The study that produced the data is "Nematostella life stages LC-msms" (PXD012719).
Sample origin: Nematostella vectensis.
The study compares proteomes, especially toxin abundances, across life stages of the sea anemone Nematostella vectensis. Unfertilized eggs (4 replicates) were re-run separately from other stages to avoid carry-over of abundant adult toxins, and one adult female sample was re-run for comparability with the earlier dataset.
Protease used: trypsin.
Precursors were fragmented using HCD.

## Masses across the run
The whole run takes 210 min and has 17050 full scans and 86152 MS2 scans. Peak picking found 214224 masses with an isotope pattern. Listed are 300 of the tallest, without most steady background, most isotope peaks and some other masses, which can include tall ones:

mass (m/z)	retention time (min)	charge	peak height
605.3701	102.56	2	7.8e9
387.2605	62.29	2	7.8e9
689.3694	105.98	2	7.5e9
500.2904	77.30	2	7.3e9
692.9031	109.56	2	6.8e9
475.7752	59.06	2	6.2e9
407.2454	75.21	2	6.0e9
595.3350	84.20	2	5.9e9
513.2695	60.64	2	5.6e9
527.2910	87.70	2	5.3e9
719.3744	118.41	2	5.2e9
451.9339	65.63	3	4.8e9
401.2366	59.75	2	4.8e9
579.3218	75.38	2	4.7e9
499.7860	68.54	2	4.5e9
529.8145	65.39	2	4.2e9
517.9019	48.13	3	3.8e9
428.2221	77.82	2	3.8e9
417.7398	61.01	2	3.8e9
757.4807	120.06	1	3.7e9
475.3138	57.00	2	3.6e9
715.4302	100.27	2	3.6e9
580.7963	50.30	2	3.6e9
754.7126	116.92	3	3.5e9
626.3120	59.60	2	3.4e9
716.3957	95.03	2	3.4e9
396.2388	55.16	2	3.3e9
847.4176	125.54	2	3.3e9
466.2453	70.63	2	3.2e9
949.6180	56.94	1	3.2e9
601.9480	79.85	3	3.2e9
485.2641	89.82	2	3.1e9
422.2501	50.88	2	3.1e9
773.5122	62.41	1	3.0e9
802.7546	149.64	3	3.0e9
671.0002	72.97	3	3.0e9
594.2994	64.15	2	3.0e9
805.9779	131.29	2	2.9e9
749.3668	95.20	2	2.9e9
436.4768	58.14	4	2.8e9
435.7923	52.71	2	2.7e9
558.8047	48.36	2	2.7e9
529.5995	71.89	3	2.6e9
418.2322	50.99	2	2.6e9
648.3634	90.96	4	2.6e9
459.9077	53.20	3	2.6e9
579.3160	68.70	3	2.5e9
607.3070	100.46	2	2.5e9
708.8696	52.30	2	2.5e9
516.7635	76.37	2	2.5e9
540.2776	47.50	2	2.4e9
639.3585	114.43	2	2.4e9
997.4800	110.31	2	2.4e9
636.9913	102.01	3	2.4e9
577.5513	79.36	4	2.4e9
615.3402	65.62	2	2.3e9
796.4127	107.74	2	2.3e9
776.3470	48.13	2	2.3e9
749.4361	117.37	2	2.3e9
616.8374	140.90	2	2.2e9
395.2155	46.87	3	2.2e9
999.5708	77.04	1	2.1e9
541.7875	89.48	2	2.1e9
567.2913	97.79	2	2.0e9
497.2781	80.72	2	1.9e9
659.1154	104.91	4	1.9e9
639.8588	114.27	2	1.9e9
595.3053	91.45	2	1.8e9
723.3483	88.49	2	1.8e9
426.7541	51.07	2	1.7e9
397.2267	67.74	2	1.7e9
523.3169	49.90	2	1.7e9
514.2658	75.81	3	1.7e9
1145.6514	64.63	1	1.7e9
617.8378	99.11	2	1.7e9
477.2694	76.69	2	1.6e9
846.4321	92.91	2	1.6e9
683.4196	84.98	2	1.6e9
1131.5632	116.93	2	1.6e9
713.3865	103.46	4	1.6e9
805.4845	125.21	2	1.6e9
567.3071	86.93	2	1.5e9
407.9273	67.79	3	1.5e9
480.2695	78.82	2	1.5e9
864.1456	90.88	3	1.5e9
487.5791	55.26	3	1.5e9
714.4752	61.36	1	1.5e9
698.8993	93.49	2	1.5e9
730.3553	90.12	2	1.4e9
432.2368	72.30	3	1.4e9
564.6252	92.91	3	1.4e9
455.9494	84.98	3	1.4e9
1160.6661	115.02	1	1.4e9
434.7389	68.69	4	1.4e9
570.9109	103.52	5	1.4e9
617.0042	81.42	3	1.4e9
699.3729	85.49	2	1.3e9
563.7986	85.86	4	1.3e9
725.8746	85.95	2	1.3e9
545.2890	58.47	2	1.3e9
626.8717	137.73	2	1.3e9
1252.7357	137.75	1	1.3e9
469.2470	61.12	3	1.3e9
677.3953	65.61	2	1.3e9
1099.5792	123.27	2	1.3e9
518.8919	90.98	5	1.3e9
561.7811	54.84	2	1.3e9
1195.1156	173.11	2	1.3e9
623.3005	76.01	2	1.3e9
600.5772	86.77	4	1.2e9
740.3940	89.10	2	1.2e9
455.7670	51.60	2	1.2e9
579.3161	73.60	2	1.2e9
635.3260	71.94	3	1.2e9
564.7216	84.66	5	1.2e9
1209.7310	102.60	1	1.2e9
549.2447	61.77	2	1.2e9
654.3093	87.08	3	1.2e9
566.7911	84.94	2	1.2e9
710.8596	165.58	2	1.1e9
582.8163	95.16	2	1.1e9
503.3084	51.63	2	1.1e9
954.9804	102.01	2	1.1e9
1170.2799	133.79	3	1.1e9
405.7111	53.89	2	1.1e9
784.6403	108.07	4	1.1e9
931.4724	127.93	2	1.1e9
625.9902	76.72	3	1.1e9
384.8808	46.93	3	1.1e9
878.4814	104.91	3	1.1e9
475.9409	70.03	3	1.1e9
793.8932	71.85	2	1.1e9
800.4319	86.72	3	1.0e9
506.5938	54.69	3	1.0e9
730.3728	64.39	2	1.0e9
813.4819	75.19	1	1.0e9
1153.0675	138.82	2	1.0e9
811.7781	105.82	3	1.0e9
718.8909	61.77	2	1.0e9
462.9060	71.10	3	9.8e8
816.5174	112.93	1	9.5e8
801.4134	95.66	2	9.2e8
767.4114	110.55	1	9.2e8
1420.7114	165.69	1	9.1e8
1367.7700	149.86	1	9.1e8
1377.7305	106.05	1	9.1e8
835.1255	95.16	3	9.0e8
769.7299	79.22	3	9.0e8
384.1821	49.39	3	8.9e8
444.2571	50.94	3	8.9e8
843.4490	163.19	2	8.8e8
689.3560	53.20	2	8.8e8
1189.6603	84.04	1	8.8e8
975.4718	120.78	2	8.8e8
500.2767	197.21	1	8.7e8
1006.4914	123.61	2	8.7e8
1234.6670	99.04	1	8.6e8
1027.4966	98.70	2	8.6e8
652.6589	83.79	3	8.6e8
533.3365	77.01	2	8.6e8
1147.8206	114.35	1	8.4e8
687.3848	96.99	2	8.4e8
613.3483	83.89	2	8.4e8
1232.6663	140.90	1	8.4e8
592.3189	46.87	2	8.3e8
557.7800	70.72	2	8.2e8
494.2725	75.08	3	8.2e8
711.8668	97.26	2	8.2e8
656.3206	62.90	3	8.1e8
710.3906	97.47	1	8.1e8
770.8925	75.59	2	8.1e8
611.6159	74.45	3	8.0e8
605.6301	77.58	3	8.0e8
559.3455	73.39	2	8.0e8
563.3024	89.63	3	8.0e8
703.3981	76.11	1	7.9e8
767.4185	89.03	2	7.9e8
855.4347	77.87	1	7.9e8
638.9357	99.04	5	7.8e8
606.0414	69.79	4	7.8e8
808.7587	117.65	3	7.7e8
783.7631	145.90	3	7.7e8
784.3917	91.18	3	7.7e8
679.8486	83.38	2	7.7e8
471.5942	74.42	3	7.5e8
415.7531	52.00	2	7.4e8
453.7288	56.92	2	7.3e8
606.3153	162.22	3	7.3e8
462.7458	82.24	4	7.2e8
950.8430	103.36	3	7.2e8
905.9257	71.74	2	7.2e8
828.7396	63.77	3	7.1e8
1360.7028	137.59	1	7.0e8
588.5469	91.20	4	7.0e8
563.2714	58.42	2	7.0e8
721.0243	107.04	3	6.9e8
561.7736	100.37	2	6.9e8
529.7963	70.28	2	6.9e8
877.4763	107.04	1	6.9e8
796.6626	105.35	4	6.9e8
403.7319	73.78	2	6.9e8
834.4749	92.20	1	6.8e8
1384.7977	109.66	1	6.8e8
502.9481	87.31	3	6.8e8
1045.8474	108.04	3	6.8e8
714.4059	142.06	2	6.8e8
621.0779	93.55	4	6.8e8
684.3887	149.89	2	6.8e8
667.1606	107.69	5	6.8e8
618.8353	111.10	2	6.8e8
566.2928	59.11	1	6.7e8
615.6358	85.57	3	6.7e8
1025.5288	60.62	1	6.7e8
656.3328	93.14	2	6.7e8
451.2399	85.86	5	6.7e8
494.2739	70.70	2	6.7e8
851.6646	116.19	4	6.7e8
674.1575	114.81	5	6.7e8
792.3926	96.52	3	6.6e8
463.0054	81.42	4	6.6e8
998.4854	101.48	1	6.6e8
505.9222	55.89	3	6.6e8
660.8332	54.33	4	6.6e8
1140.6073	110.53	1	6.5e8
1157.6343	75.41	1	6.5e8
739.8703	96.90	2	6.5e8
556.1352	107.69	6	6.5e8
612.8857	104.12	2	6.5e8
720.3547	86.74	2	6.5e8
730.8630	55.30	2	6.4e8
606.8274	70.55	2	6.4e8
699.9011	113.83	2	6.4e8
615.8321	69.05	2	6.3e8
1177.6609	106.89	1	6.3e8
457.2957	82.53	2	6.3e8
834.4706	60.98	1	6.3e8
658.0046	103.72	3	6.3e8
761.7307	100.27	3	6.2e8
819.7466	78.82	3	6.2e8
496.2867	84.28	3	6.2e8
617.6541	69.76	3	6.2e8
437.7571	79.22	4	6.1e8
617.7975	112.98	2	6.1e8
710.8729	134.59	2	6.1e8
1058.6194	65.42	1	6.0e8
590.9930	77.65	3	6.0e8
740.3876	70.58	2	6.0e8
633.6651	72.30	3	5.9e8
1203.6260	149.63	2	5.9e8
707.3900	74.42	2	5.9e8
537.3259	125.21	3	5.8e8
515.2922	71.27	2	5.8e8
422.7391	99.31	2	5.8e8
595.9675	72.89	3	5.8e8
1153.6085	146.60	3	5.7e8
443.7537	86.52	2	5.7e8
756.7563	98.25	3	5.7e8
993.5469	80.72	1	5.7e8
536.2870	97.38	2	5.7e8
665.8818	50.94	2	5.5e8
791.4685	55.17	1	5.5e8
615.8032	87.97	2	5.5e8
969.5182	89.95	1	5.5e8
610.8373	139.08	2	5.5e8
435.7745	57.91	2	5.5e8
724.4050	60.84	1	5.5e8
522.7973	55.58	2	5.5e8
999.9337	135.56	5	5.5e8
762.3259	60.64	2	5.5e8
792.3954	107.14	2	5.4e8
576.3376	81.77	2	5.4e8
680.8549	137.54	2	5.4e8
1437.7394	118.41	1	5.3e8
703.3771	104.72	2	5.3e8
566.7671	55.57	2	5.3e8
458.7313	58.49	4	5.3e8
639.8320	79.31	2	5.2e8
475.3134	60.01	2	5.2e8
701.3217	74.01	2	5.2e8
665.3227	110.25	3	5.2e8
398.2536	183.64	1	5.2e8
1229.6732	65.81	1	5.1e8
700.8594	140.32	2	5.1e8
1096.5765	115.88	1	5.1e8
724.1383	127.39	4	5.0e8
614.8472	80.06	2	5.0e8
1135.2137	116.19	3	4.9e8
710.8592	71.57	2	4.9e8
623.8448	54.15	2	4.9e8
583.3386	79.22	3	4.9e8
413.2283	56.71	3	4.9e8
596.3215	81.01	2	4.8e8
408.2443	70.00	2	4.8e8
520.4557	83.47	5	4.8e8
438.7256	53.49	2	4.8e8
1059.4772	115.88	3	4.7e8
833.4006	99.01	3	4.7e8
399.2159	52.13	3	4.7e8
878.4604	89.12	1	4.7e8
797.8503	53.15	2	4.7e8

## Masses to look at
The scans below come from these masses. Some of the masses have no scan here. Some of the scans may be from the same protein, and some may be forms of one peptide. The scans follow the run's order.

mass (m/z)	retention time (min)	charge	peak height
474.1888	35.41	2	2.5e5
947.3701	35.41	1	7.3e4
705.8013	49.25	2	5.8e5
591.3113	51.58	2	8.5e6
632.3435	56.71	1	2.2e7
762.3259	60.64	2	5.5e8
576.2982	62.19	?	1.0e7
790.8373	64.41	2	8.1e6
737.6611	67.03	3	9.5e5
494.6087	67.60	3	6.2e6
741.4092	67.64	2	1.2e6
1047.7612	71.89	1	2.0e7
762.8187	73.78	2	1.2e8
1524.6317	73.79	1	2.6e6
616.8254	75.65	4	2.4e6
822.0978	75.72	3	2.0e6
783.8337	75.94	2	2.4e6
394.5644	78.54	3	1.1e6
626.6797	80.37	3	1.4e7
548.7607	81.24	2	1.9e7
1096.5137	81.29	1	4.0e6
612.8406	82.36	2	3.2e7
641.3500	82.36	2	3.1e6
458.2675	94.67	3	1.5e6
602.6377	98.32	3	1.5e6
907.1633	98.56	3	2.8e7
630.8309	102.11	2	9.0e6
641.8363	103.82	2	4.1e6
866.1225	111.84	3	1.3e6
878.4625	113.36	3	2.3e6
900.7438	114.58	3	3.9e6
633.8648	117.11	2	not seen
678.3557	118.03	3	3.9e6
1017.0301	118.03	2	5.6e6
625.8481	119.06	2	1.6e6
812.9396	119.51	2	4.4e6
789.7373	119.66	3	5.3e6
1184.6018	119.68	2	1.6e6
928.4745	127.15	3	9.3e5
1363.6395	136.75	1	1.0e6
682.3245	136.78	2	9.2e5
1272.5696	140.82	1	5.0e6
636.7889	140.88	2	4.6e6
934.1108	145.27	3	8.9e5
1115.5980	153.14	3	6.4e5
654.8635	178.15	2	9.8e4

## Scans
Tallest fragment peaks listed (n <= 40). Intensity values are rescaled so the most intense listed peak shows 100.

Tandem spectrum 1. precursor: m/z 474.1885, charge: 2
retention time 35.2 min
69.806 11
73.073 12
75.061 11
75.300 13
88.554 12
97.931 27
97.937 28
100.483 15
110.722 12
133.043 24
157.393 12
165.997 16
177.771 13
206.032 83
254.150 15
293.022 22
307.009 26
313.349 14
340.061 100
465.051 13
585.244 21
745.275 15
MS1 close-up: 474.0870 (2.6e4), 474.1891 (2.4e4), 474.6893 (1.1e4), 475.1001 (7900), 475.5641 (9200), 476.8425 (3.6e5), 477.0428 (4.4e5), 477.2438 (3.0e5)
Proposed peptide: TTC(+57.02)C(+57.02)YSR
How sure: very likely, 90%
Assigned peaks: 133.04 -> immonium C(cam) | 585.24 -> y4 | 745.28 -> y5

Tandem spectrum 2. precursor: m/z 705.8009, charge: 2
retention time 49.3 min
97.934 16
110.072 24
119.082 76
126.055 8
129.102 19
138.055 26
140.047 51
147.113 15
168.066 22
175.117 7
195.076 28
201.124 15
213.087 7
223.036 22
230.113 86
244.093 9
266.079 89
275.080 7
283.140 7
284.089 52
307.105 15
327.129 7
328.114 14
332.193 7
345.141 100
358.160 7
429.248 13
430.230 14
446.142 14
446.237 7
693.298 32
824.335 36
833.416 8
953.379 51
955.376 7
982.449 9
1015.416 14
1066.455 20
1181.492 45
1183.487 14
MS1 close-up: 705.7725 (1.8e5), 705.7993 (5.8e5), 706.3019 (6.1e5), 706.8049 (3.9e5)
Proposed peptide: TQDIEMSC(+57.02)NNAK
How sure: near certain, 99%
Assigned peaks: 345.14 -> b3 | 230.11 -> b2 | 953.38 -> y8 | 1181.49 -> y10 | 824.34 -> y7 | 693.30 -> y6 | 1066.46 -> y9 | 129.10 -> y1-H2O | 147.11 -> y1 | 201.12 -> y2-NH3 | 328.11 -> b3-NH3 | 244.09 -> QD internal | 327.13 -> b3-H2O | 213.09 -> b2-NH3 | 358.16 -> DIE internal | 275.08 -> C(+57.02)N internal | 446.24 -> y4 | 332.19 -> y3

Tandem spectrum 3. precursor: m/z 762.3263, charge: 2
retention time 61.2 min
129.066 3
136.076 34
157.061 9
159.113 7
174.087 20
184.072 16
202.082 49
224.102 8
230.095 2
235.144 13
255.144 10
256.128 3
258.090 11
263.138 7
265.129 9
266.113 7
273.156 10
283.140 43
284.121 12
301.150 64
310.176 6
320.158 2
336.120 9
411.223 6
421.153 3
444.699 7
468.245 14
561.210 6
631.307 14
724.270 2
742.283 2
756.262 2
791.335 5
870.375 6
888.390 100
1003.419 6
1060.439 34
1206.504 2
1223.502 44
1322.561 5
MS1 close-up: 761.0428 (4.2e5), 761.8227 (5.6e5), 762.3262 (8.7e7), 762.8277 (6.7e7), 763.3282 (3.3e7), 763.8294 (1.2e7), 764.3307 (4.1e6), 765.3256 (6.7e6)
Proposed peptide: NSVYGDPC(+57.02)YGTYK
How sure: near certain, 99%
Assigned peaks: 888.39 -> y7 | 301.15 -> b3 | 202.08 -> b2 | 1223.50 -> y10 | 283.14 -> b3-H2O | 136.08 -> immonium Y | 1060.44 -> y9 | 174.09 -> a2 | 184.07 -> b2-H2O | 468.25 -> y4 | 631.31 -> y5 | 235.14 -> VY-CO internal | 284.12 -> b3-NH3 | 258.09 -> PC(+57.02) internal | 273.16 -> a3 | 336.12 -> YGD internal | 444.70 -> y7^2+ | 263.14 -> VY internal | 870.38 -> y7-H2O | 411.22 -> y3 | 1003.42 -> y8 | 310.18 -> y2 | 791.34 -> y6 | 1322.56 -> y11 | 421.15 -> PC(+57.02)Y internal | 320.16 -> VYG internal | 742.28 -> PC(+57.02)YGTY internal | 230.10 -> PC(+57.02)-CO internal

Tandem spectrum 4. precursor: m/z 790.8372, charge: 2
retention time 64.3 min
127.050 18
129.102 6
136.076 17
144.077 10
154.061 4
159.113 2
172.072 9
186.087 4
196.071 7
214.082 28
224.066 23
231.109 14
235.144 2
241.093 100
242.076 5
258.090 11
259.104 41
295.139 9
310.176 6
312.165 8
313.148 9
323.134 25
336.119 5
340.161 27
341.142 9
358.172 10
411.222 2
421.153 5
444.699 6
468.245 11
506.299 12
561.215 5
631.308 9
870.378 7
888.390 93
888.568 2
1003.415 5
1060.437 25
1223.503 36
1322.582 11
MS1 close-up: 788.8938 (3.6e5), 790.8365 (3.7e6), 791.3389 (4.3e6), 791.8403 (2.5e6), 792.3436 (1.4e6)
Against scan 3, this peptide measures about 57.02 Da heavier. Shared peaks include scan 3's y4, y5, y7, y7^2+, y8, y9, y10 and y11. Moved by the same mass: that scan's b2 to 259.10, b3 to 358.17.
Proposed peptide: (+57.02)-NSVYGDPC(+57.02)YGTYK
How sure: very likely, 85%
Assigned peaks: 241.09 -> b2-H2O | 888.39 -> y7 | 259.10 -> b2 | 1223.50 -> y10 | 340.16 -> b3-H2O | 1060.44 -> y9 | 136.08 -> immonium Y | 231.11 -> a2 | 468.25 -> y4 | 1322.58 -> y11 | 258.09 -> PC(+57.02) internal | 358.17 -> b3 | 144.08 -> a1 | 631.31 -> y5 | 172.07 -> b1 | 341.14 -> b3-NH3 | 870.38 -> y7-H2O | 129.10 -> y1-H2O | 310.18 -> y2 | 444.70 -> y7^2+ | 242.08 -> b2-NH3 | 1003.42 -> y8 | 336.12 -> YGD internal | 421.15 -> PC(+57.02)Y internal | 411.22 -> y3

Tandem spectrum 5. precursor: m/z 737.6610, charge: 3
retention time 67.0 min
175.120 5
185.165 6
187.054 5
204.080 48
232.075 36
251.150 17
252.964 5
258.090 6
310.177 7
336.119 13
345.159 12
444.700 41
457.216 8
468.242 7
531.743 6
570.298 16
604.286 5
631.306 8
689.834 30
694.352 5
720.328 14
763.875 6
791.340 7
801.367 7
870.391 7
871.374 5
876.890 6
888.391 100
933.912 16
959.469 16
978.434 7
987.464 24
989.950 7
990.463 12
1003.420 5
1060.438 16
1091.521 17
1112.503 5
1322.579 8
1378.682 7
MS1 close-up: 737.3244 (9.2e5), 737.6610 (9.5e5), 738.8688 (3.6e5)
Proposed peptide: C(+57.02)ALNARN(+0.98)SVYGDPC(+57.02)YGTYK selected as M+1
How sure: likely, 65%
Other contenders: C(+57.02)ALN(+0.98)ARNSVYGDPC(+57.02)YGTYK selected as M+1, long shot, 25%
Assigned peaks for the first candidate: 888.39 -> b8 | 204.08 -> a2 | 444.70 -> b8^2+ | 232.08 -> b2 | 987.46 -> b9 | 959.47 -> a9 | 1060.44 -> y9 | 336.12 -> YGD internal | 345.16 -> b3 | 457.22 -> NARN(+0.98) internal | 631.31 -> y5 | 1322.58 -> b12 | 870.39 -> b8-H2O | 801.37 -> b7 | 310.18 -> y2 | 989.95 -> y17^2+ | 791.34 -> y6 | 468.24 -> y4 | 258.09 -> PC(+57.02) internal | 1003.42 -> y8 | 871.37 -> b8-NH3 | 604.29 -> b11^2+

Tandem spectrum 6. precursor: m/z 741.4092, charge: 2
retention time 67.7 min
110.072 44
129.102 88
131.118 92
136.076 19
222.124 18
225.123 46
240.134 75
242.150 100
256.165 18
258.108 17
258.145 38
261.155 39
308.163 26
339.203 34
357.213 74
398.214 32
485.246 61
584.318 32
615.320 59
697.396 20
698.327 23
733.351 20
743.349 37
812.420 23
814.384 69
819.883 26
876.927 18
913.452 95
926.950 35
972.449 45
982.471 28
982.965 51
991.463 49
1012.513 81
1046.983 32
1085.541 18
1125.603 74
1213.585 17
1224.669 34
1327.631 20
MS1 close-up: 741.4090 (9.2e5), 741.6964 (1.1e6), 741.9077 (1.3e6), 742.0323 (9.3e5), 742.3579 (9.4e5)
Proposed peptide: EKVIVVAYANYGR
How sure: near certain, 99%
Assigned peaks: 913.45 -> y8 | 1012.51 -> y9 | 240.13 -> b2-H2O | 1125.60 -> y10 | 357.21 -> b3 | 814.38 -> y7 | 258.15 -> b2 | 743.35 -> y6 | 339.20 -> b3-H2O | 1224.67 -> y11 | 136.08 -> immonium Y

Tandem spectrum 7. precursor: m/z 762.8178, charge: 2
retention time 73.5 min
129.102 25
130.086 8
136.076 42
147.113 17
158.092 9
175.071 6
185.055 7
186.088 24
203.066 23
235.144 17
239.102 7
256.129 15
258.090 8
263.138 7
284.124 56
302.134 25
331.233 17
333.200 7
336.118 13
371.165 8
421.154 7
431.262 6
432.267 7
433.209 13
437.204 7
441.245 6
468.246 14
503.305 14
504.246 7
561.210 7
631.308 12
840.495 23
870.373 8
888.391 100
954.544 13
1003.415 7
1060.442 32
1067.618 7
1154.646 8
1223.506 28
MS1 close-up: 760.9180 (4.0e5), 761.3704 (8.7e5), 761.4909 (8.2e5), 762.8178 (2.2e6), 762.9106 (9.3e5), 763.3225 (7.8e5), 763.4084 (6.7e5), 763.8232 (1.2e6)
Relative to scan 3, the neutral mass is about 0.98 Da heavier. Shared peaks include that scan's y4, y5, y7, y8, y9 and y10. Shifted by that mass: scan 3's b2 to 203.07, b3 to 302.13.
Proposed peptide: N(+0.98)SVYGDPC(+57.02)YGTYK
How sure: near certain, 98%
Assigned peaks: 888.39 -> y7 | 284.12 -> b3-H2O | 136.08 -> immonium Y | 1060.44 -> y9 | 1223.51 -> y10 | 302.13 -> b3 | 129.10 -> y1-H2O | 203.07 -> b2 | 147.11 -> y1 | 235.14 -> VY-CO internal | 468.25 -> y4 | 336.12 -> YGD internal | 631.31 -> y5 | 130.09 -> y1-NH3 | 258.09 -> PC(+57.02) internal | 870.37 -> y7-H2O | 1003.42 -> y8 | 421.15 -> PC(+57.02)Y internal | 185.06 -> b2-H2O | 263.14 -> VY internal | 175.07 -> a2

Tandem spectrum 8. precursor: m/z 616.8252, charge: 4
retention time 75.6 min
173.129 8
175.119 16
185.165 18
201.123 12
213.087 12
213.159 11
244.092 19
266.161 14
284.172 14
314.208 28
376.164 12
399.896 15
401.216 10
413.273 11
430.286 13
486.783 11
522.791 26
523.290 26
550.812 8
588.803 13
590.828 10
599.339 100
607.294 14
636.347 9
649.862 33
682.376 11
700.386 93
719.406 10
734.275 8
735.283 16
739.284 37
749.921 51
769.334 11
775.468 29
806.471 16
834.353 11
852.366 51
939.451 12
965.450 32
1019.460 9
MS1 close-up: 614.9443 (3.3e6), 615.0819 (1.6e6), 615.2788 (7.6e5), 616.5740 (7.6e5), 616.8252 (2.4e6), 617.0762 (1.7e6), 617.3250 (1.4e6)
Proposed peptide: TC(+57.02)HPDGAILVTTPQGVAISDVRR selected as M+1
How sure: very likely, 90%
Assigned peaks: 599.34 -> y11^2+ | 700.39 -> y13^2+ | 749.92 -> y14^2+ | 852.37 -> b8 | 739.28 -> b7 | 649.86 -> y12^2+ | 965.45 -> b9 | 314.21 -> LVT internal | 244.09 -> DGA internal | 185.17 -> LV-CO internal | 175.12 -> y1 | 399.90 -> y11^3+ | 430.29 -> y3 | 213.09 -> PD internal | 201.12 -> VT internal | 834.35 -> b8-H2O | 213.16 -> LV internal | 486.78 -> y9^2+ | 590.83 -> y11-NH3^2+ | 173.13 -> VT-CO internal | 550.81 -> y10^2+

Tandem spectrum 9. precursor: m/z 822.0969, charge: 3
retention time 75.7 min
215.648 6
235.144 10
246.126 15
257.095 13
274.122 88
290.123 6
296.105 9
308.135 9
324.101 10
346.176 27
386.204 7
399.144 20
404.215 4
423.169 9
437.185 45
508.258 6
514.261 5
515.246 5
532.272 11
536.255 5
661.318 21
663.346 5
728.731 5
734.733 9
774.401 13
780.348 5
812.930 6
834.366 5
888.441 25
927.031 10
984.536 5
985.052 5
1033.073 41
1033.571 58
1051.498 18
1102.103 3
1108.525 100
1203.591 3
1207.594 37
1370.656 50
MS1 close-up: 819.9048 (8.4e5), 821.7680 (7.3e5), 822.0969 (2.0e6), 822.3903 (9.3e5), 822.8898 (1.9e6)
Proposed peptide: TC(+57.02)HPDGAILVTTPQGVAISDVRR selected as M+1
How sure: toss-up, 60%
Assigned peaks: 1033.57 -> y20^2+ isotope | 1033.07 -> y20^2+ | 399.14 -> b3 | 927.03 -> y18^2+ | 734.73 -> y21^3+ | 215.65 -> y3^2+ | 984.54 -> y19^2+

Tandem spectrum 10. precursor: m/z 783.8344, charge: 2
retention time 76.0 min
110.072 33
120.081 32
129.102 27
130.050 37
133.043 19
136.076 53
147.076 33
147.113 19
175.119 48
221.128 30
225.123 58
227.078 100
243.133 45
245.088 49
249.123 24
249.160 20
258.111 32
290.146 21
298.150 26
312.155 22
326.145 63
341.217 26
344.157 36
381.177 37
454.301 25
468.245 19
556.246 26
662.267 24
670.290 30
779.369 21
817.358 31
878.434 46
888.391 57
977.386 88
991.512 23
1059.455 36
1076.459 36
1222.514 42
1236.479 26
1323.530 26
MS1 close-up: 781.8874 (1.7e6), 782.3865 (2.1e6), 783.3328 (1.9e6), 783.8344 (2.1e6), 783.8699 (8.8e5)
Proposed peptide: (+43.01)-NSVYGDPC(+57.02)YGTYK
How sure: toss-up, 40%
Assigned peaks: 227.08 -> b2-H2O | 326.15 -> b3-H2O | 888.39 -> y7 | 136.08 -> immonium Y | 245.09 -> b2 | 344.16 -> b3 | 129.10 -> y1-H2O | 147.11 -> y1 | 133.04 -> immonium C(cam) | 468.25 -> y4

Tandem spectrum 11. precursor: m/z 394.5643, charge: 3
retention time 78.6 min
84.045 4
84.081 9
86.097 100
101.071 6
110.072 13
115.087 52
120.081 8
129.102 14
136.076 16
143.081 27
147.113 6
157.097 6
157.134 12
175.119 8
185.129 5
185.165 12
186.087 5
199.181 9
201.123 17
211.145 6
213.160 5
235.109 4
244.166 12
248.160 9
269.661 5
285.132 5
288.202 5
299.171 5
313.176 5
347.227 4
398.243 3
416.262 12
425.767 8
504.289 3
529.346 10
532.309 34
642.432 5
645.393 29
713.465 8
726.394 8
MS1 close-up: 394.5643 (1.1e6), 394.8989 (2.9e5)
Proposed peptide: SPFHALLQIR
How sure: near certain, 99%
Assigned peaks: 86.10 -> immonium L/I | 110.07 -> immonium H | 416.26 -> y3 | 529.35 -> y4 | 120.08 -> immonium F | 713.47 -> y6 | 425.77 -> y7^2+ | 175.12 -> y1 | 101.07 -> immonium Q | 157.10 -> a2 | 642.43 -> y5 | 288.20 -> y2 | 84.05 -> immonium Q-NH3 | 235.11 -> b4^2+ | 504.29 -> b9^2+

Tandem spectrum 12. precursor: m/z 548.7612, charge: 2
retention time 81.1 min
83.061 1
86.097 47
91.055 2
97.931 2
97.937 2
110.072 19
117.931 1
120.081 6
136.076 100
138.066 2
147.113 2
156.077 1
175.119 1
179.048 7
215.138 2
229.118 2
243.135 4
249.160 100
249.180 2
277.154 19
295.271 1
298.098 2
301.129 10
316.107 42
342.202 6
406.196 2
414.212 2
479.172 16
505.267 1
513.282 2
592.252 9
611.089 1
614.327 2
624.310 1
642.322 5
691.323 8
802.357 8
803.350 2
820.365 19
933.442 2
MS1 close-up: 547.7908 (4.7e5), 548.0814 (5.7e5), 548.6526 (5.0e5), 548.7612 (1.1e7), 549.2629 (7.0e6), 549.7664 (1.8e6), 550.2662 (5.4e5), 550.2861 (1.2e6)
Proposed peptide: YIEVLYHC(+57.02)
How sure: near certain, 99%
Assigned peaks: 136.08 -> immonium Y | 249.16 -> a2 | 86.10 -> immonium L/I | 316.11 -> y2 | 110.07 -> immonium H | 820.37 -> y6 | 277.15 -> b2 | 479.17 -> y3 | 301.13 -> YH internal | 592.25 -> y4 | 691.32 -> y5 | 802.36 -> y6-H2O | 179.05 -> y1 | 342.20 -> IEV internal | 243.14 -> IE internal | 298.10 -> y2-H2O | 406.20 -> b3 | 933.44 -> y7 | 229.12 -> EV internal | 215.14 -> IE-CO internal | 414.21 -> LYH internal | 513.28 -> VLYH internal | 505.27 -> b4

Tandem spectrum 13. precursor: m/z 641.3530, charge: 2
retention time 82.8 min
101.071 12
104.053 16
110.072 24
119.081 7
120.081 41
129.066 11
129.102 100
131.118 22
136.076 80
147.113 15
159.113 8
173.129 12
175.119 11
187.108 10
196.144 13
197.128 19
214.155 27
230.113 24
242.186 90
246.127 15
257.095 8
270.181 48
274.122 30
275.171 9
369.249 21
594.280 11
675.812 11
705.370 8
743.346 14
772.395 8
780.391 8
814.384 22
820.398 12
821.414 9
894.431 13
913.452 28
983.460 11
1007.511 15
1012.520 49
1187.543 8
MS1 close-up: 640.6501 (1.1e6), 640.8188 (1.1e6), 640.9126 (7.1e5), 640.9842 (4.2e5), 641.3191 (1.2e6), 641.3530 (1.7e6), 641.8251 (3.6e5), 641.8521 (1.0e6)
Against scan 6, the neutral mass is about 200.11 Da lighter. Recurring here: that scan's y6, y7, y8 and y9.
Proposed peptide: (+57.02)-VIVVAYANYGR
How sure: toss-up, 55%
Assigned peaks: 129.10 -> a1 | 242.19 -> a2 | 136.08 -> immonium Y | 1012.52 -> y9 | 270.18 -> b2 | 913.45 -> y8 | 814.38 -> y7 | 369.25 -> b3 | 743.35 -> y6 | 175.12 -> y1

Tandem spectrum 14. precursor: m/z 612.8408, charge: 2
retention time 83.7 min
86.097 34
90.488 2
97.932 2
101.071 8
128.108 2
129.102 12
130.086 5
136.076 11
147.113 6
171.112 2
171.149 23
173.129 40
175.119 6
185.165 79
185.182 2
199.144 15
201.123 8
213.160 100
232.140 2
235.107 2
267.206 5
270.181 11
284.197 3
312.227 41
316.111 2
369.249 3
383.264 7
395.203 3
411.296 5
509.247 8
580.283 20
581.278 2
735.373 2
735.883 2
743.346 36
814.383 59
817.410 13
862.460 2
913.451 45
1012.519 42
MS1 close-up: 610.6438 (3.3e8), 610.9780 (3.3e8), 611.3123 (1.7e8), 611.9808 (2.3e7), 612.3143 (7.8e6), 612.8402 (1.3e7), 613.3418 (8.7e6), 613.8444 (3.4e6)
Against scan 6, the neutral mass is about 257.14 Da lighter. The peaks in common include scan 6's y6, y7, y8 and y9.
Proposed peptide: VIVVAYANYGR
How sure: near certain, 99%
Assigned peaks: 213.16 -> b2 | 185.17 -> a2 | 814.38 -> y7 | 913.45 -> y8 | 1012.52 -> y9 | 312.23 -> b3 | 743.35 -> y6 | 86.10 -> immonium L/I | 171.15 -> VV-CO internal | 580.28 -> y5 | 199.14 -> VV internal | 136.08 -> immonium Y | 270.18 -> VVA internal | 509.25 -> y4 | 383.26 -> IVVA internal | 175.12 -> y1 | 411.30 -> b4 | 395.20 -> y3 | 171.11 -> VA internal | 235.11 -> AY internal | 232.14 -> y2

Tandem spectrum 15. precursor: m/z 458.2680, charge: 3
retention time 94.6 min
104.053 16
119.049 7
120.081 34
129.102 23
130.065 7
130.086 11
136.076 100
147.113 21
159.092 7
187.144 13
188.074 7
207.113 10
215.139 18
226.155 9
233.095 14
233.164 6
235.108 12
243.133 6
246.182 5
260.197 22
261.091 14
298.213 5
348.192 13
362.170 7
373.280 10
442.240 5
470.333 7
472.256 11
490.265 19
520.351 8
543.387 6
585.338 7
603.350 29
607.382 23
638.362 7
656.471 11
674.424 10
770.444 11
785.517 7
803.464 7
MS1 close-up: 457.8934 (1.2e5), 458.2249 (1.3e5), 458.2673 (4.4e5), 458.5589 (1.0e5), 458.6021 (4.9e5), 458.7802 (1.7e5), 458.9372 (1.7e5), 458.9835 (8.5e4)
Proposed peptide: KPYTLYSFILK
How sure: near certain, 99%
Assigned peaks: 136.08 -> immonium Y | 120.08 -> immonium F | 603.35 -> b5 | 129.10 -> y1-H2O | 607.38 -> y5 | 260.20 -> y2 | 147.11 -> y1 | 490.27 -> b4 | 215.14 -> TL internal | 348.19 -> SFI internal | 187.14 -> y3^2+ | 235.11 -> SF internal | 472.26 -> b4-H2O | 130.09 -> y1-NH3 | 770.44 -> y6 | 373.28 -> y3 | 207.11 -> SF-CO internal | 226.16 -> b2 | 520.35 -> y4 | 362.17 -> PYT internal | 585.34 -> b5-H2O

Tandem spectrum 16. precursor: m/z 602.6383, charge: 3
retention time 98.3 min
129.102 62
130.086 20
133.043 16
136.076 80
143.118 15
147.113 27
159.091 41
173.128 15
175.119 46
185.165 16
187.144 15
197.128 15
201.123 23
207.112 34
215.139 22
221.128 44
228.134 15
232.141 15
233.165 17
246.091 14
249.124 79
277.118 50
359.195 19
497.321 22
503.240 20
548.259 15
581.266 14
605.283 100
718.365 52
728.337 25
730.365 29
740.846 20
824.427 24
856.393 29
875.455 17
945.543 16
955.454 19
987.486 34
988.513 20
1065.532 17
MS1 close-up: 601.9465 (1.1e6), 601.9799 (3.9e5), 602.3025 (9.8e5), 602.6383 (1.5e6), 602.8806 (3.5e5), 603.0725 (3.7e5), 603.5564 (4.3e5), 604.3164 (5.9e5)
Proposed peptide: EEDSVLVGSGILGAC(+57.02)AAR selected as M+2
How sure: toss-up, 60%
Assigned peaks: 605.28 -> y6 | 718.37 -> y7 | 175.12 -> y1 | 955.45 -> b10-H2O | 133.04 -> immonium C(cam) | 548.26 -> y5

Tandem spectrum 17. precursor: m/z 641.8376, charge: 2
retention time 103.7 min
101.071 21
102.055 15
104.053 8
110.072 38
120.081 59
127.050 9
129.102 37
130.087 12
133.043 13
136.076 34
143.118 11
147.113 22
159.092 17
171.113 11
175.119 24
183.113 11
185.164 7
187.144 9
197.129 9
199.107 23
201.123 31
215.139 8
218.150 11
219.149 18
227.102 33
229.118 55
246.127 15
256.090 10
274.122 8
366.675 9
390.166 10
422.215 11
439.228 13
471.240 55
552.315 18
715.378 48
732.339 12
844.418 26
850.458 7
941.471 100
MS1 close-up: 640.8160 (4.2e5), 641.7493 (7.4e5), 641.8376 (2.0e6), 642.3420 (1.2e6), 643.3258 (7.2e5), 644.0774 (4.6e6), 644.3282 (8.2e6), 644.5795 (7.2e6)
Proposed peptide: LDLPEYLTYR
How sure: near certain, 99%
Assigned peaks: 941.47 -> y7 | 471.24 -> y7^2+ | 229.12 -> b2 | 715.38 -> y5 | 136.08 -> immonium Y | 227.10 -> PE internal | 201.12 -> a2 | 844.42 -> y6 | 175.12 -> y1 | 199.11 -> PE-CO internal | 552.32 -> y4 | 102.06 -> immonium E | 439.23 -> y3 | 390.17 -> PEY internal | 197.13 -> LT-H2O internal | 187.14 -> LT-CO internal | 215.14 -> LT internal

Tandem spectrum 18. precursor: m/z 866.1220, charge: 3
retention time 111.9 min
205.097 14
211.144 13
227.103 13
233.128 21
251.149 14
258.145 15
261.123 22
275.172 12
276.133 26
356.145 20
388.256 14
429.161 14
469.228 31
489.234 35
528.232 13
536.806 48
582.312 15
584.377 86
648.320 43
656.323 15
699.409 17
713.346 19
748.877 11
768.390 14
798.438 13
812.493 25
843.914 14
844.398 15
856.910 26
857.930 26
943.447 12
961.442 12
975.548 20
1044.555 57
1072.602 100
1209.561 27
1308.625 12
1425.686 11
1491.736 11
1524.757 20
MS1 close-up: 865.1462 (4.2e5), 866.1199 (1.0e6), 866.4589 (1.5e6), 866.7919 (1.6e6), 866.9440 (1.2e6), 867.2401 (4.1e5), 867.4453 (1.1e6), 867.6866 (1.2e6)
Proposed peptide: LPEELWTKPSEDVPYLDPVIQK
How sure: near certain, 99%
Assigned peaks: 1072.60 -> y9 | 584.38 -> y5 | 536.81 -> y9^2+ | 489.23 -> PYLD internal | 469.23 -> b4 | 812.49 -> y7 | 261.12 -> PY internal | 233.13 -> PY-CO internal | 1524.76 -> b13 | 975.55 -> y8 | 356.15 -> PEE internal | 713.35 -> b12^2+ | 699.41 -> y6 | 258.15 -> y2-NH3 | 582.31 -> b5 | 388.26 -> y3 | 429.16 -> PSED internal | 768.39 -> b6 | 528.23 -> PSEDV internal | 227.10 -> PE internal | 211.14 -> b2 | 275.17 -> y2 | 1425.69 -> b12

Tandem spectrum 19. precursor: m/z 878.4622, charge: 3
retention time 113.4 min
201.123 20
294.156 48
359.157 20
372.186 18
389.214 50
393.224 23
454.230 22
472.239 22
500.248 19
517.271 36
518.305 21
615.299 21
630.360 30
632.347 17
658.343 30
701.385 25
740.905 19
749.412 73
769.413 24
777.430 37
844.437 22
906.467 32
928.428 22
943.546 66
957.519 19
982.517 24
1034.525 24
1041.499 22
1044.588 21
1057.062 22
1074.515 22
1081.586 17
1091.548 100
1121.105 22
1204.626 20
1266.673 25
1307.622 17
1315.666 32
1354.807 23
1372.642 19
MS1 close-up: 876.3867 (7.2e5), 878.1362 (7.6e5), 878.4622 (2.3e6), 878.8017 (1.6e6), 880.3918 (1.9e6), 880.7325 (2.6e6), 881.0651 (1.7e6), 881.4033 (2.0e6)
Proposed peptide: GTEALKTPTTSLDLLGQEFLQNQK selected as M+1
How sure: very likely, 90%
Assigned peaks: 1091.55 -> y9 | 389.21 -> y3 | 777.43 -> y6 | 517.27 -> y4 | 906.47 -> y7 | 1315.67 -> b13 | 658.34 -> b13^2+ | 630.36 -> y5 | 701.39 -> b7 | 1034.53 -> y8 | 982.52 -> b10-H2O | 472.24 -> b5 | 1074.52 -> y9-NH3 | 454.23 -> b5-H2O | 615.30 -> PTTSLD internal | 359.16 -> b4 | 201.12 -> SL internal | 1204.63 -> y10 | 500.25 -> y4-NH3 | 957.52 -> y17-H2O^2+ | 372.19 -> y3-NH3

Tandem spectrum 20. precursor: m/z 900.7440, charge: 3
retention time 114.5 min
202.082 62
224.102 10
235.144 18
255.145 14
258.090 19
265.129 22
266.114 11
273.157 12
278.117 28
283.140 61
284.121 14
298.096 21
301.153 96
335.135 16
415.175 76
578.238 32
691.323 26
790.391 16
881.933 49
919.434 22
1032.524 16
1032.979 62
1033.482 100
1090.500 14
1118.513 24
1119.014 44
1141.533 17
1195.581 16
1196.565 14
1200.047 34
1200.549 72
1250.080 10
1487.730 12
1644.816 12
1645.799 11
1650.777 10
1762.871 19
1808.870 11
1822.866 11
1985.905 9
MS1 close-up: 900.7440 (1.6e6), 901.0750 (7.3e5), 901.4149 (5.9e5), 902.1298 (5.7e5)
Compared with scan 3, this peptide measures about 1176.57 Da heavier. Recurring here: that scan's b2 and b3. Shifted by that mass, divided by the ion's charge: scan 3's y4 to 1644.82 (y13 here), y7^2+ to 1032.98 (y16^2+ here).
Proposed peptide: NSVYGDPC(+57.02)YGTYKYIEVLYHC(+57.02)V
How sure: near certain, 99%
Assigned peaks: 1033.48 -> y16^2+ isotope | 301.15 -> b3 | 415.18 -> y3 | 1032.98 -> y16^2+ | 202.08 -> b2 | 283.14 -> b3-H2O | 1119.01 -> y18^2+ | 578.24 -> y4 | 278.12 -> y2 | 691.32 -> y5 | 919.43 -> y7 | 298.10 -> HC(+57.02) internal | 258.09 -> PC(+57.02) internal | 1195.58 -> y9 | 790.39 -> y6 | 1032.52 -> y8 | 284.12 -> b3-NH3 | 1090.50 -> y17^2+ | 1644.82 -> y13 | 273.16 -> a3 | 1250.08 -> y20^2+

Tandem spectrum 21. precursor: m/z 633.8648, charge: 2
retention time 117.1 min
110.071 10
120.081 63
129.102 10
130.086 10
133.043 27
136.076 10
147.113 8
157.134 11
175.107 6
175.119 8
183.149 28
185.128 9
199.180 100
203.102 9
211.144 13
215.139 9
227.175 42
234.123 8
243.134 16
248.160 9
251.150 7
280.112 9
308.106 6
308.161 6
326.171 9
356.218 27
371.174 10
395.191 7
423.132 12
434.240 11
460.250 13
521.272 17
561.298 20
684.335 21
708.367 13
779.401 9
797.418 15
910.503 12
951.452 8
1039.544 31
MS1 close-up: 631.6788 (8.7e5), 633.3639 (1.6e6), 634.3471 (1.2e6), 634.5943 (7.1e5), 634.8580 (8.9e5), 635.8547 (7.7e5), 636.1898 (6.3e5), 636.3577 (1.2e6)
Proposed peptide: IIELLYSWTK selected as M+1
How sure: near certain, 99%
Assigned peaks: 199.18 -> a2 | 227.18 -> b2 | 1039.54 -> y8 | 356.22 -> b3 | 684.34 -> y5 | 521.27 -> y4 | 243.13 -> IE internal | 797.42 -> y6 | 910.50 -> y7 | 434.24 -> y3 | 130.09 -> y1-NH3 | 129.10 -> y1-H2O | 136.08 -> immonium Y | 248.16 -> y2 | 215.14 -> IE-CO internal | 779.40 -> y6-H2O | 147.11 -> y1

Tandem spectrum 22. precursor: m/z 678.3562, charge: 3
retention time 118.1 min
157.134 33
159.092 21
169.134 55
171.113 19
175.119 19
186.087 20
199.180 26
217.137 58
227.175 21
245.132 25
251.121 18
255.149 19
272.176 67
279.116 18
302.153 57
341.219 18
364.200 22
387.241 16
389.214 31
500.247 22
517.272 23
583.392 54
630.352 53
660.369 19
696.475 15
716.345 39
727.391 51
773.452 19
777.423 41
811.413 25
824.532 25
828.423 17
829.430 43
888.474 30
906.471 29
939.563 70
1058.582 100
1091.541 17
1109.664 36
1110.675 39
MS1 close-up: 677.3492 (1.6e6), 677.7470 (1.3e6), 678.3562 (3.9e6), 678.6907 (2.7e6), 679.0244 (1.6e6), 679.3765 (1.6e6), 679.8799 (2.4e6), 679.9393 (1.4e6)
Proposed peptide: TPTTSLDLLGQEFLQNQK
How sure: very likely, 90%
Assigned peaks: 630.35 -> y5 | 829.43 -> b8 | 777.42 -> y6 | 716.35 -> b7 | 389.21 -> y3 | 906.47 -> y7 | 811.41 -> b8-H2O | 517.27 -> y4 | 500.25 -> y4-NH3 | 171.11 -> a2 | 1091.54 -> y9

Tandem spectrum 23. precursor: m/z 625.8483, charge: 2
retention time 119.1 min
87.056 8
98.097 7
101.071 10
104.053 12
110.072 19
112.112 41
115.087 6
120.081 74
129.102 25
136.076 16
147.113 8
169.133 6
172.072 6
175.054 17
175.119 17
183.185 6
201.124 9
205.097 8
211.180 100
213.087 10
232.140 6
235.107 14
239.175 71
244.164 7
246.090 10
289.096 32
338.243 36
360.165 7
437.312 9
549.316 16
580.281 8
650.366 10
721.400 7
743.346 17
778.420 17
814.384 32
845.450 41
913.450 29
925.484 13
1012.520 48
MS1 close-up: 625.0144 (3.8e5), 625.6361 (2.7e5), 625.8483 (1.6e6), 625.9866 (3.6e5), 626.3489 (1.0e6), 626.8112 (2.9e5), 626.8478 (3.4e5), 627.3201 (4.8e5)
Relative to scan 14, this peptide measures about 26.02 Da heavier. Shared peaks include scan 14's y1, y2, y5, y6, y7, y8 and y9. Shifted by that mass: that scan's b2 to 239.18, b3 to 338.24, b4 to 437.31.
Proposed peptide: (+26.02)-VIVVAYANYGR
How sure: likely, 80%
Assigned peaks: 211.18 -> a2 | 239.18 -> b2 | 1012.52 -> y9 | 338.24 -> b3 | 814.38 -> y7 | 913.45 -> y8 | 743.35 -> y6 | 175.12 -> y1 | 136.08 -> immonium Y | 235.11 -> AY internal | 437.31 -> b4 | 87.06 -> immonium N | 580.28 -> y5 | 98.10 -> a1 | 232.14 -> y2

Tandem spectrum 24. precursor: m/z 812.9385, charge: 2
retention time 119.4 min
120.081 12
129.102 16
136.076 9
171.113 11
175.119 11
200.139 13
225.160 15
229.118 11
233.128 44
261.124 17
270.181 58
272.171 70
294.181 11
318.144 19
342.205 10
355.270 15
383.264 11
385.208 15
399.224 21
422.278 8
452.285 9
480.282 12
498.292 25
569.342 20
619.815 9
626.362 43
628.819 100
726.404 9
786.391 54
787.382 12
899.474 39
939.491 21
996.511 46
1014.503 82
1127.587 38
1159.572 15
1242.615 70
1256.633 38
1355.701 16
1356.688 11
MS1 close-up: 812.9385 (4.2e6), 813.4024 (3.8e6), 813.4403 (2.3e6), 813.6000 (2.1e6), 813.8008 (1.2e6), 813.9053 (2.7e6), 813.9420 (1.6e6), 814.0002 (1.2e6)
Proposed peptide: VGLLDIDLC(+57.02)GPSIPR
How sure: near certain, 99%
Assigned peaks: 1014.50 -> y9 | 272.17 -> y2 | 1242.62 -> y11 | 270.18 -> b3 | 786.39 -> y7 | 626.36 -> y6 | 899.47 -> y8 | 1127.59 -> y10 | 498.29 -> b5 | 399.22 -> GLLD internal | 569.34 -> y5 | 1355.70 -> y12 | 129.10 -> a2 | 355.27 -> a4 | 480.28 -> b5-H2O | 171.11 -> GL internal | 175.12 -> y1 | 383.26 -> b4 | 229.12 -> LD internal | 726.40 -> b7

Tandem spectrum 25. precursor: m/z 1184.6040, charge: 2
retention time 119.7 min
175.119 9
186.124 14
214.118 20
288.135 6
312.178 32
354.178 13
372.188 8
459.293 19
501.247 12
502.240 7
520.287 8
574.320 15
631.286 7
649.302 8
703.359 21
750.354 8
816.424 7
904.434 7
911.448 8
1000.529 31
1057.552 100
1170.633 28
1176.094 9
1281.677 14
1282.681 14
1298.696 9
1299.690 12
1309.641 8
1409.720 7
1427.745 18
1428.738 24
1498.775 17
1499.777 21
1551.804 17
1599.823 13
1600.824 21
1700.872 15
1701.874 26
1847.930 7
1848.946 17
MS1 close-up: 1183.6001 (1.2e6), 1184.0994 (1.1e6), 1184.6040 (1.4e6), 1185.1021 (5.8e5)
Proposed peptide: GLSVSLSGDPQKDIIMWLDHR selected as M+1
How sure: toss-up, 60%
Assigned peaks: 312.18 -> y2 | 1551.80 -> y12 | 175.12 -> y1 | 816.42 -> b9

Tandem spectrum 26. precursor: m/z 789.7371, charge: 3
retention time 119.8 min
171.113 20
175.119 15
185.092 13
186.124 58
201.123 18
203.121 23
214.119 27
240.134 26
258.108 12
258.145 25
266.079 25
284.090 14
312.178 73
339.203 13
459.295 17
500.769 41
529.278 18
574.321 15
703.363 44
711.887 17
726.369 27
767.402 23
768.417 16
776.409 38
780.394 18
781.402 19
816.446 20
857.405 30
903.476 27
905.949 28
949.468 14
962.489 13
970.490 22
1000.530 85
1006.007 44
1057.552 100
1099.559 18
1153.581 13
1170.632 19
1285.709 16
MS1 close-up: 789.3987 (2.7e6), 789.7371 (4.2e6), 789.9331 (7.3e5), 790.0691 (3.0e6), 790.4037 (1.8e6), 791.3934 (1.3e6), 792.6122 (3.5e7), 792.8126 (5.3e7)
Proposed peptide: GLSVSLSGDPQKDIIMWLDHR
How sure: very likely, 90%
Assigned peaks: 312.18 -> y2 | 1006.01 -> y17^2+ | 776.41 -> y12^2+ | 857.41 -> y6 | 905.95 -> y15^2+ | 726.37 -> y5 | 240.13 -> b3-H2O | 258.15 -> b3 | 767.40 -> y12-H2O^2+ | 970.49 -> y7 | 171.11 -> b2 | 175.12 -> y1 | 339.20 -> b4-H2O | 962.49 -> y16^2+

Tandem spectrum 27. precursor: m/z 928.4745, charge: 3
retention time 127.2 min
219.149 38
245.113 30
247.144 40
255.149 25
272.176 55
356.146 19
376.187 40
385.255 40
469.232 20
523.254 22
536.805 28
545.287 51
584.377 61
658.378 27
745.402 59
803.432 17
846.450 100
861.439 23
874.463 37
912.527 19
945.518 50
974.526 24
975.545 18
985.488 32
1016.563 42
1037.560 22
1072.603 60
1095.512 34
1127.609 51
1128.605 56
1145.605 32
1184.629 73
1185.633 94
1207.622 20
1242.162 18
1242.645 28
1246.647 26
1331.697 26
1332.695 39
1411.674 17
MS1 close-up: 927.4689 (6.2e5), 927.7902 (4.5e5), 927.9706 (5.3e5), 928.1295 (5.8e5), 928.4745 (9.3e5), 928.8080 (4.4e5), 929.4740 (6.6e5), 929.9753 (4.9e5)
Proposed peptide: WLPEELWTKPSEDVPYLDPVIQK selected as M+1
How sure: toss-up, 60%
Assigned peaks: 584.38 -> y5 | 1072.60 -> y9 | 272.18 -> a2 | 536.81 -> y9^2+ | 469.23 -> LPEE internal | 356.15 -> PEE internal | 975.55 -> y8

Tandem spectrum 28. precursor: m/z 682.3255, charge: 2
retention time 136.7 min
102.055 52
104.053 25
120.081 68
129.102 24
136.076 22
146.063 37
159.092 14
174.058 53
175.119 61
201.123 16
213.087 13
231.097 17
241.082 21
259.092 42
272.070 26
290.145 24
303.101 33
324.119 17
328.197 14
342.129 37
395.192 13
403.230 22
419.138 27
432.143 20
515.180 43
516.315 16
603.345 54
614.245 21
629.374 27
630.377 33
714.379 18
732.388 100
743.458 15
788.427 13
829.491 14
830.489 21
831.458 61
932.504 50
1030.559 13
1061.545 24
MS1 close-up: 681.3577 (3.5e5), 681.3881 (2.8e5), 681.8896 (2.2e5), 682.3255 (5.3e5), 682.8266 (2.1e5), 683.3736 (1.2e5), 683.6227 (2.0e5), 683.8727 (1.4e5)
Proposed peptide: (+42.01)-MEETVESLIDR
How sure: near certain, 99%
Assigned peaks: 732.39 -> y6 | 175.12 -> y1 | 831.46 -> y7 | 603.35 -> y5 | 174.06 -> b1 | 102.06 -> immonium E | 932.50 -> y8 | 515.18 -> b4-H2O | 259.09 -> EE internal | 146.06 -> a1 | 303.10 -> b2 | 104.05 -> immonium M | 1061.55 -> y9 | 290.15 -> y2 | 403.23 -> y3 | 241.08 -> EE-H2O internal | 614.25 -> b5-H2O | 432.14 -> b3 | 714.38 -> y6-H2O | 231.10 -> ET internal | 201.12 -> TV internal | 516.32 -> y4 | 213.09 -> ET-H2O internal

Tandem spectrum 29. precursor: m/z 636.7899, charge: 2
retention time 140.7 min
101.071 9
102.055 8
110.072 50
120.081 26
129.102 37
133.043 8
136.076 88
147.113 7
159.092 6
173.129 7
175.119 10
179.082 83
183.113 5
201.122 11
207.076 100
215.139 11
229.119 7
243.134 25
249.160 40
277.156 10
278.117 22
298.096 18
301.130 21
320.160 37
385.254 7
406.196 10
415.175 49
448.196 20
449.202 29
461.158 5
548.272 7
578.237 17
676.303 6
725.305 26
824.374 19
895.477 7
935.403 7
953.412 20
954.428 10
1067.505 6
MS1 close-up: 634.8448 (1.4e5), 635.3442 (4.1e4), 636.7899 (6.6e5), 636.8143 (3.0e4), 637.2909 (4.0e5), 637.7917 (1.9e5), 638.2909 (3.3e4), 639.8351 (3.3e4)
Proposed peptide: (+43.01)-YIEVFYHC(+57.02)V
How sure: very likely, 90%
Assigned peaks: 207.08 -> b1 | 136.08 -> immonium Y | 179.08 -> a1 | 110.07 -> immonium H | 415.18 -> y3 | 320.16 -> b2 | 449.20 -> b3 | 120.08 -> immonium F | 725.31 -> y5 | 243.13 -> IE internal | 278.12 -> y2 | 301.13 -> YH internal | 953.41 -> y7 | 448.20 -> FYH internal | 824.37 -> y6 | 298.10 -> HC(+57.02) internal | 578.24 -> y4 | 215.14 -> IE-CO internal | 201.12 -> EV-CO internal | 133.04 -> immonium C(cam) | 102.06 -> immonium E | 935.40 -> y7-H2O | 548.27 -> b4 | 229.12 -> EV internal | 461.16 -> YHC(+57.02) internal

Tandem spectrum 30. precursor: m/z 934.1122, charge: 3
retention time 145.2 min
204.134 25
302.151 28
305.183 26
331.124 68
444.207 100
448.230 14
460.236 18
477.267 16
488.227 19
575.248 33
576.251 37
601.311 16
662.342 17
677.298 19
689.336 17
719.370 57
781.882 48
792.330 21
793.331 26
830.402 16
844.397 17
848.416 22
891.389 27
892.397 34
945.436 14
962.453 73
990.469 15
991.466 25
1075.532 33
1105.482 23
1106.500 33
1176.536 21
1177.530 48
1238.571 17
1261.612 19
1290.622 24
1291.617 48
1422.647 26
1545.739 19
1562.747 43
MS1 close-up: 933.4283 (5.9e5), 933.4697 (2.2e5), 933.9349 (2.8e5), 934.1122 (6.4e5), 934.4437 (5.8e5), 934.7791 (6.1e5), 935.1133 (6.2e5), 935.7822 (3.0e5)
Proposed peptide: GVWGPYFSNMVPGFWLNEGGQTATGK
How sure: very likely, 90%
Assigned peaks: 962.45 -> y10 | 719.37 -> y8 | 781.88 -> y15^2+ | 1562.75 -> y15 | 1075.53 -> y11 | 302.15 -> PGF internal | 305.18 -> y3 | 204.13 -> y2 | 848.42 -> y9 | 1545.74 -> y15-NH3 | 488.23 -> PGFW internal | 1261.61 -> y12 | 460.24 -> y5-NH3 | 1238.57 -> b11 | 662.34 -> y7 | 830.40 -> y9-H2O | 601.31 -> PGFWL internal | 477.27 -> y5 | 945.44 -> y10-NH3

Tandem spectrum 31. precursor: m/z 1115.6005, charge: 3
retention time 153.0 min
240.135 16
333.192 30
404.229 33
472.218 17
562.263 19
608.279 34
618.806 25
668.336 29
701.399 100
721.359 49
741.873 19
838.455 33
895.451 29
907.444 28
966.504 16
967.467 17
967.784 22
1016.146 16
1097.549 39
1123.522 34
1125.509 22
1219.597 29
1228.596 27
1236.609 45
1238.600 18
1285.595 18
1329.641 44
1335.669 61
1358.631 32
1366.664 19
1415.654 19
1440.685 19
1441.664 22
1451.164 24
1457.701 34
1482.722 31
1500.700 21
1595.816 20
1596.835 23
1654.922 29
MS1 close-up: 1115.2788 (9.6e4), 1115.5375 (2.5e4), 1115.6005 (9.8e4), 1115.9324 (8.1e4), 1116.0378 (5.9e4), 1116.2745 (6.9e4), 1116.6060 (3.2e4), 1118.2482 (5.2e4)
Proposed peptide: not identified

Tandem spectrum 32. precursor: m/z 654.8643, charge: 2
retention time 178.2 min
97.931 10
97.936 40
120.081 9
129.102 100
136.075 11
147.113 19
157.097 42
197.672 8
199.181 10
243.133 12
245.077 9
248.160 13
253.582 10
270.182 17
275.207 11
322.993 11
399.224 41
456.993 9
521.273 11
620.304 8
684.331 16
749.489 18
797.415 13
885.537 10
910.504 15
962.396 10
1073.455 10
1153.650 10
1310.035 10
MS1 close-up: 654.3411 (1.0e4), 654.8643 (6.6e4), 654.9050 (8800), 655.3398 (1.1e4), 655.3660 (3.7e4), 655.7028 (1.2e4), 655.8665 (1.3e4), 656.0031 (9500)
Proposed peptide: (+43.01)-IIELLYSWTK
How sure: very likely, 90%
Assigned peaks: 129.10 -> a1 | 157.10 -> b1 | 399.22 -> b3 | 147.11 -> y1 | 270.18 -> b2 | 684.33 -> y5 | 910.50 -> y7 | 248.16 -> y2 | 797.42 -> y6 | 243.13 -> IE internal | 521.27 -> y4 | 136.08 -> immonium Y

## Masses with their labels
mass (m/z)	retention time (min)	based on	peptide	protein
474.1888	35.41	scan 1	TTC(+57.02)C(+57.02)YSR	SUEL-type lectin domain-containing protein (A7SB49)
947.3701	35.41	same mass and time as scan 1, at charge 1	TTC(+57.02)C(+57.02)YSR	SUEL-type lectin domain-containing protein (A7SB49)
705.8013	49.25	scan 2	TQDIEMSC(+57.02)NNAK	ADP-ribosylation factor-binding protein GGA1 (A7RUG6)
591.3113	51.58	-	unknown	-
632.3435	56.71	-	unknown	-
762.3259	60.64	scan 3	NSVYGDPC(+57.02)YGTYK	SUEL-type lectin domain-containing protein (A7SB49)
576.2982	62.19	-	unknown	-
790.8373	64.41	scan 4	(+57.02)-NSVYGDPC(+57.02)YGTYK	SUEL-type lectin domain-containing protein (A7SB49)
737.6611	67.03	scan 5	C(+57.02)ALNARN(+0.98)SVYGDPC(+57.02)YGTYK selected as M+1 (uncertain)	SUEL-type lectin domain-containing protein (A7SB49)
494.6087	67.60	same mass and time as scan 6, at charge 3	EKVIVVAYANYGR	a variant or close relative of SUEL-type lectin domain-containing protein (A7SB49)
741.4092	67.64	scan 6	EKVIVVAYANYGR	a variant or close relative of SUEL-type lectin domain-containing protein (A7SB49)
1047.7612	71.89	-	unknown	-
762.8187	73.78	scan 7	N(+0.98)SVYGDPC(+57.02)YGTYK	SUEL-type lectin domain-containing protein (A7SB49)
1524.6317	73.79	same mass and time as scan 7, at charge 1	N(+0.98)SVYGDPC(+57.02)YGTYK	SUEL-type lectin domain-containing protein (A7SB49)
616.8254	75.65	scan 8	TC(+57.02)HPDGAILVTTPQGVAISDVRR selected as M+1	v1g229988
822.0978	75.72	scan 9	TC(+57.02)HPDGAILVTTPQGVAISDVRR selected as M+1 (uncertain)	v1g229988, if the peptide is right
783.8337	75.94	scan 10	(+43.01)-NSVYGDPC(+57.02)YGTYK (only a guess)	SUEL-type lectin domain-containing protein (A7SB49), if the peptide is right
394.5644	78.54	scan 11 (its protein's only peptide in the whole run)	SPFHALLQIR	RING-type E3 ubiquitin transferase (A7SE55) (rests on one peptide)
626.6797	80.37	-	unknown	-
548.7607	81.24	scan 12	YIEVLYHC(+57.02)	SUEL-type lectin domain-containing protein (A7SB49)
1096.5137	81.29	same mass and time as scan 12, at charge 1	YIEVLYHC(+57.02)	SUEL-type lectin domain-containing protein (A7SB49)
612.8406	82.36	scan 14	VIVVAYANYGR	SUEL-type lectin domain-containing protein (A7SB49)
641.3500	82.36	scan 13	(+57.02)-VIVVAYANYGR (uncertain)	SUEL-type lectin domain-containing protein (A7SB49), if the peptide is right
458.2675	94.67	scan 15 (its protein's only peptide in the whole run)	KPYTLYSFILK	Fibronectin type-III domain-containing protein (A7RNY4) (rests on one peptide)
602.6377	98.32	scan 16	EEDSVLVGSGILGAC(+57.02)AAR selected as M+2 (uncertain)	FGGY carbohydrate kinase domain-containing protein (A7RNK8), if the peptide is right
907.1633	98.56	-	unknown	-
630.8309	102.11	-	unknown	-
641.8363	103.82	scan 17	LDLPEYLTYR	FGGY carbohydrate kinase domain-containing protein (A7RNK8)
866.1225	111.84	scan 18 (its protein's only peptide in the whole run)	LPEELWTKPSEDVPYLDPVIQK	Cytochrome b-c1 complex subunit 7 (A7SGK8) (rests on one peptide)
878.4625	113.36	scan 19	GTEALKTPTTSLDLLGQEFLQNQK selected as M+1	ADP-ribosylation factor-binding protein GGA1 (A7RUG6)
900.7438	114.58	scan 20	NSVYGDPC(+57.02)YGTYKYIEVLYHC(+57.02)V	a variant or close relative of SUEL-type lectin domain-containing protein (A7SB49)
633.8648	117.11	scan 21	IIELLYSWTK selected as M+1	ADP-ribosylation factor-binding protein GGA1 (A7RUG6)
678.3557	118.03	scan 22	TPTTSLDLLGQEFLQNQK	ADP-ribosylation factor-binding protein GGA1 (A7RUG6)
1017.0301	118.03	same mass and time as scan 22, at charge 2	TPTTSLDLLGQEFLQNQK	ADP-ribosylation factor-binding protein GGA1 (A7RUG6)
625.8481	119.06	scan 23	(+26.02)-VIVVAYANYGR (uncertain)	SUEL-type lectin domain-containing protein (A7SB49), if the peptide is right
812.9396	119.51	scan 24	VGLLDIDLC(+57.02)GPSIPR	v1g229988
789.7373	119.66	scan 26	GLSVSLSGDPQKDIIMWLDHR	FGGY carbohydrate kinase domain-containing protein (A7RNK8)
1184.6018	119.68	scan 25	GLSVSLSGDPQKDIIMWLDHR selected as M+1 (uncertain)	FGGY carbohydrate kinase domain-containing protein (A7RNK8), if the peptide is right
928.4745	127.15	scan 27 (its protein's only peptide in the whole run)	WLPEELWTKPSEDVPYLDPVIQK selected as M+1 (uncertain)	Cytochrome b-c1 complex subunit 7 (A7SGK8), if the peptide is right (rests on one peptide)
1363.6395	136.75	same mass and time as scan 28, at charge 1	(+42.01)-MEETVESLIDR	ADP-ribosylation factor-binding protein GGA1 (A7RUG6)
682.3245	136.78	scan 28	(+42.01)-MEETVESLIDR	ADP-ribosylation factor-binding protein GGA1 (A7RUG6)
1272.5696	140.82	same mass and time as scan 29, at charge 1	(+43.01)-YIEVFYHC(+57.02)V	SUEL-type lectin domain-containing protein (A7SB49)
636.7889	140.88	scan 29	(+43.01)-YIEVFYHC(+57.02)V	SUEL-type lectin domain-containing protein (A7SB49)
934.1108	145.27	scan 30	GVWGPYFSNMVPGFWLNEGGQTATGK	FGGY carbohydrate kinase domain-containing protein (A7RNK8)
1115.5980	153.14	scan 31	unknown	-
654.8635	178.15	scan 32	(+43.01)-IIELLYSWTK	ADP-ribosylation factor-binding protein GGA1 (A7RUG6)

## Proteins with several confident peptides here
- Scans 1, 3, 4, 5, 6, 7, 12, 14, 20 and 29: 8 peptides of SUEL-type lectin domain-containing protein (NEMVEDRAFT_v1g111951, A7SB49) or of its close relatives. Scans 10, 13 and 23 may belong here too.
- Scans 2, 19, 21, 22, 28 and 32: 5 peptides of ADP-ribosylation factor-binding protein GGA1 (NEMVEDRAFT_v1g240781, A7RUG6). These scans cover residues 1-11, 110-119, 214-225 and 485-508 of its 723 residues.
- Scans 8 and 24: 2 peptides of Cytosolic Fe-S cluster assembly factor NUBP2 homolog (v1g229988, A7SE07). These scans cover residues 45-59 and 149-171 of its 270 residues. Scan 9 may belong here too.
- Scans 17, 26 and 30: 3 peptides of FGGY carbohydrate kinase domain-containing protein (NEMVEDRAFT_v1g199753, A7RNK8). These scans cover residues 92-112, 162-171 and 313-338 of its 556 residues. Scans 16 and 25 may belong here too.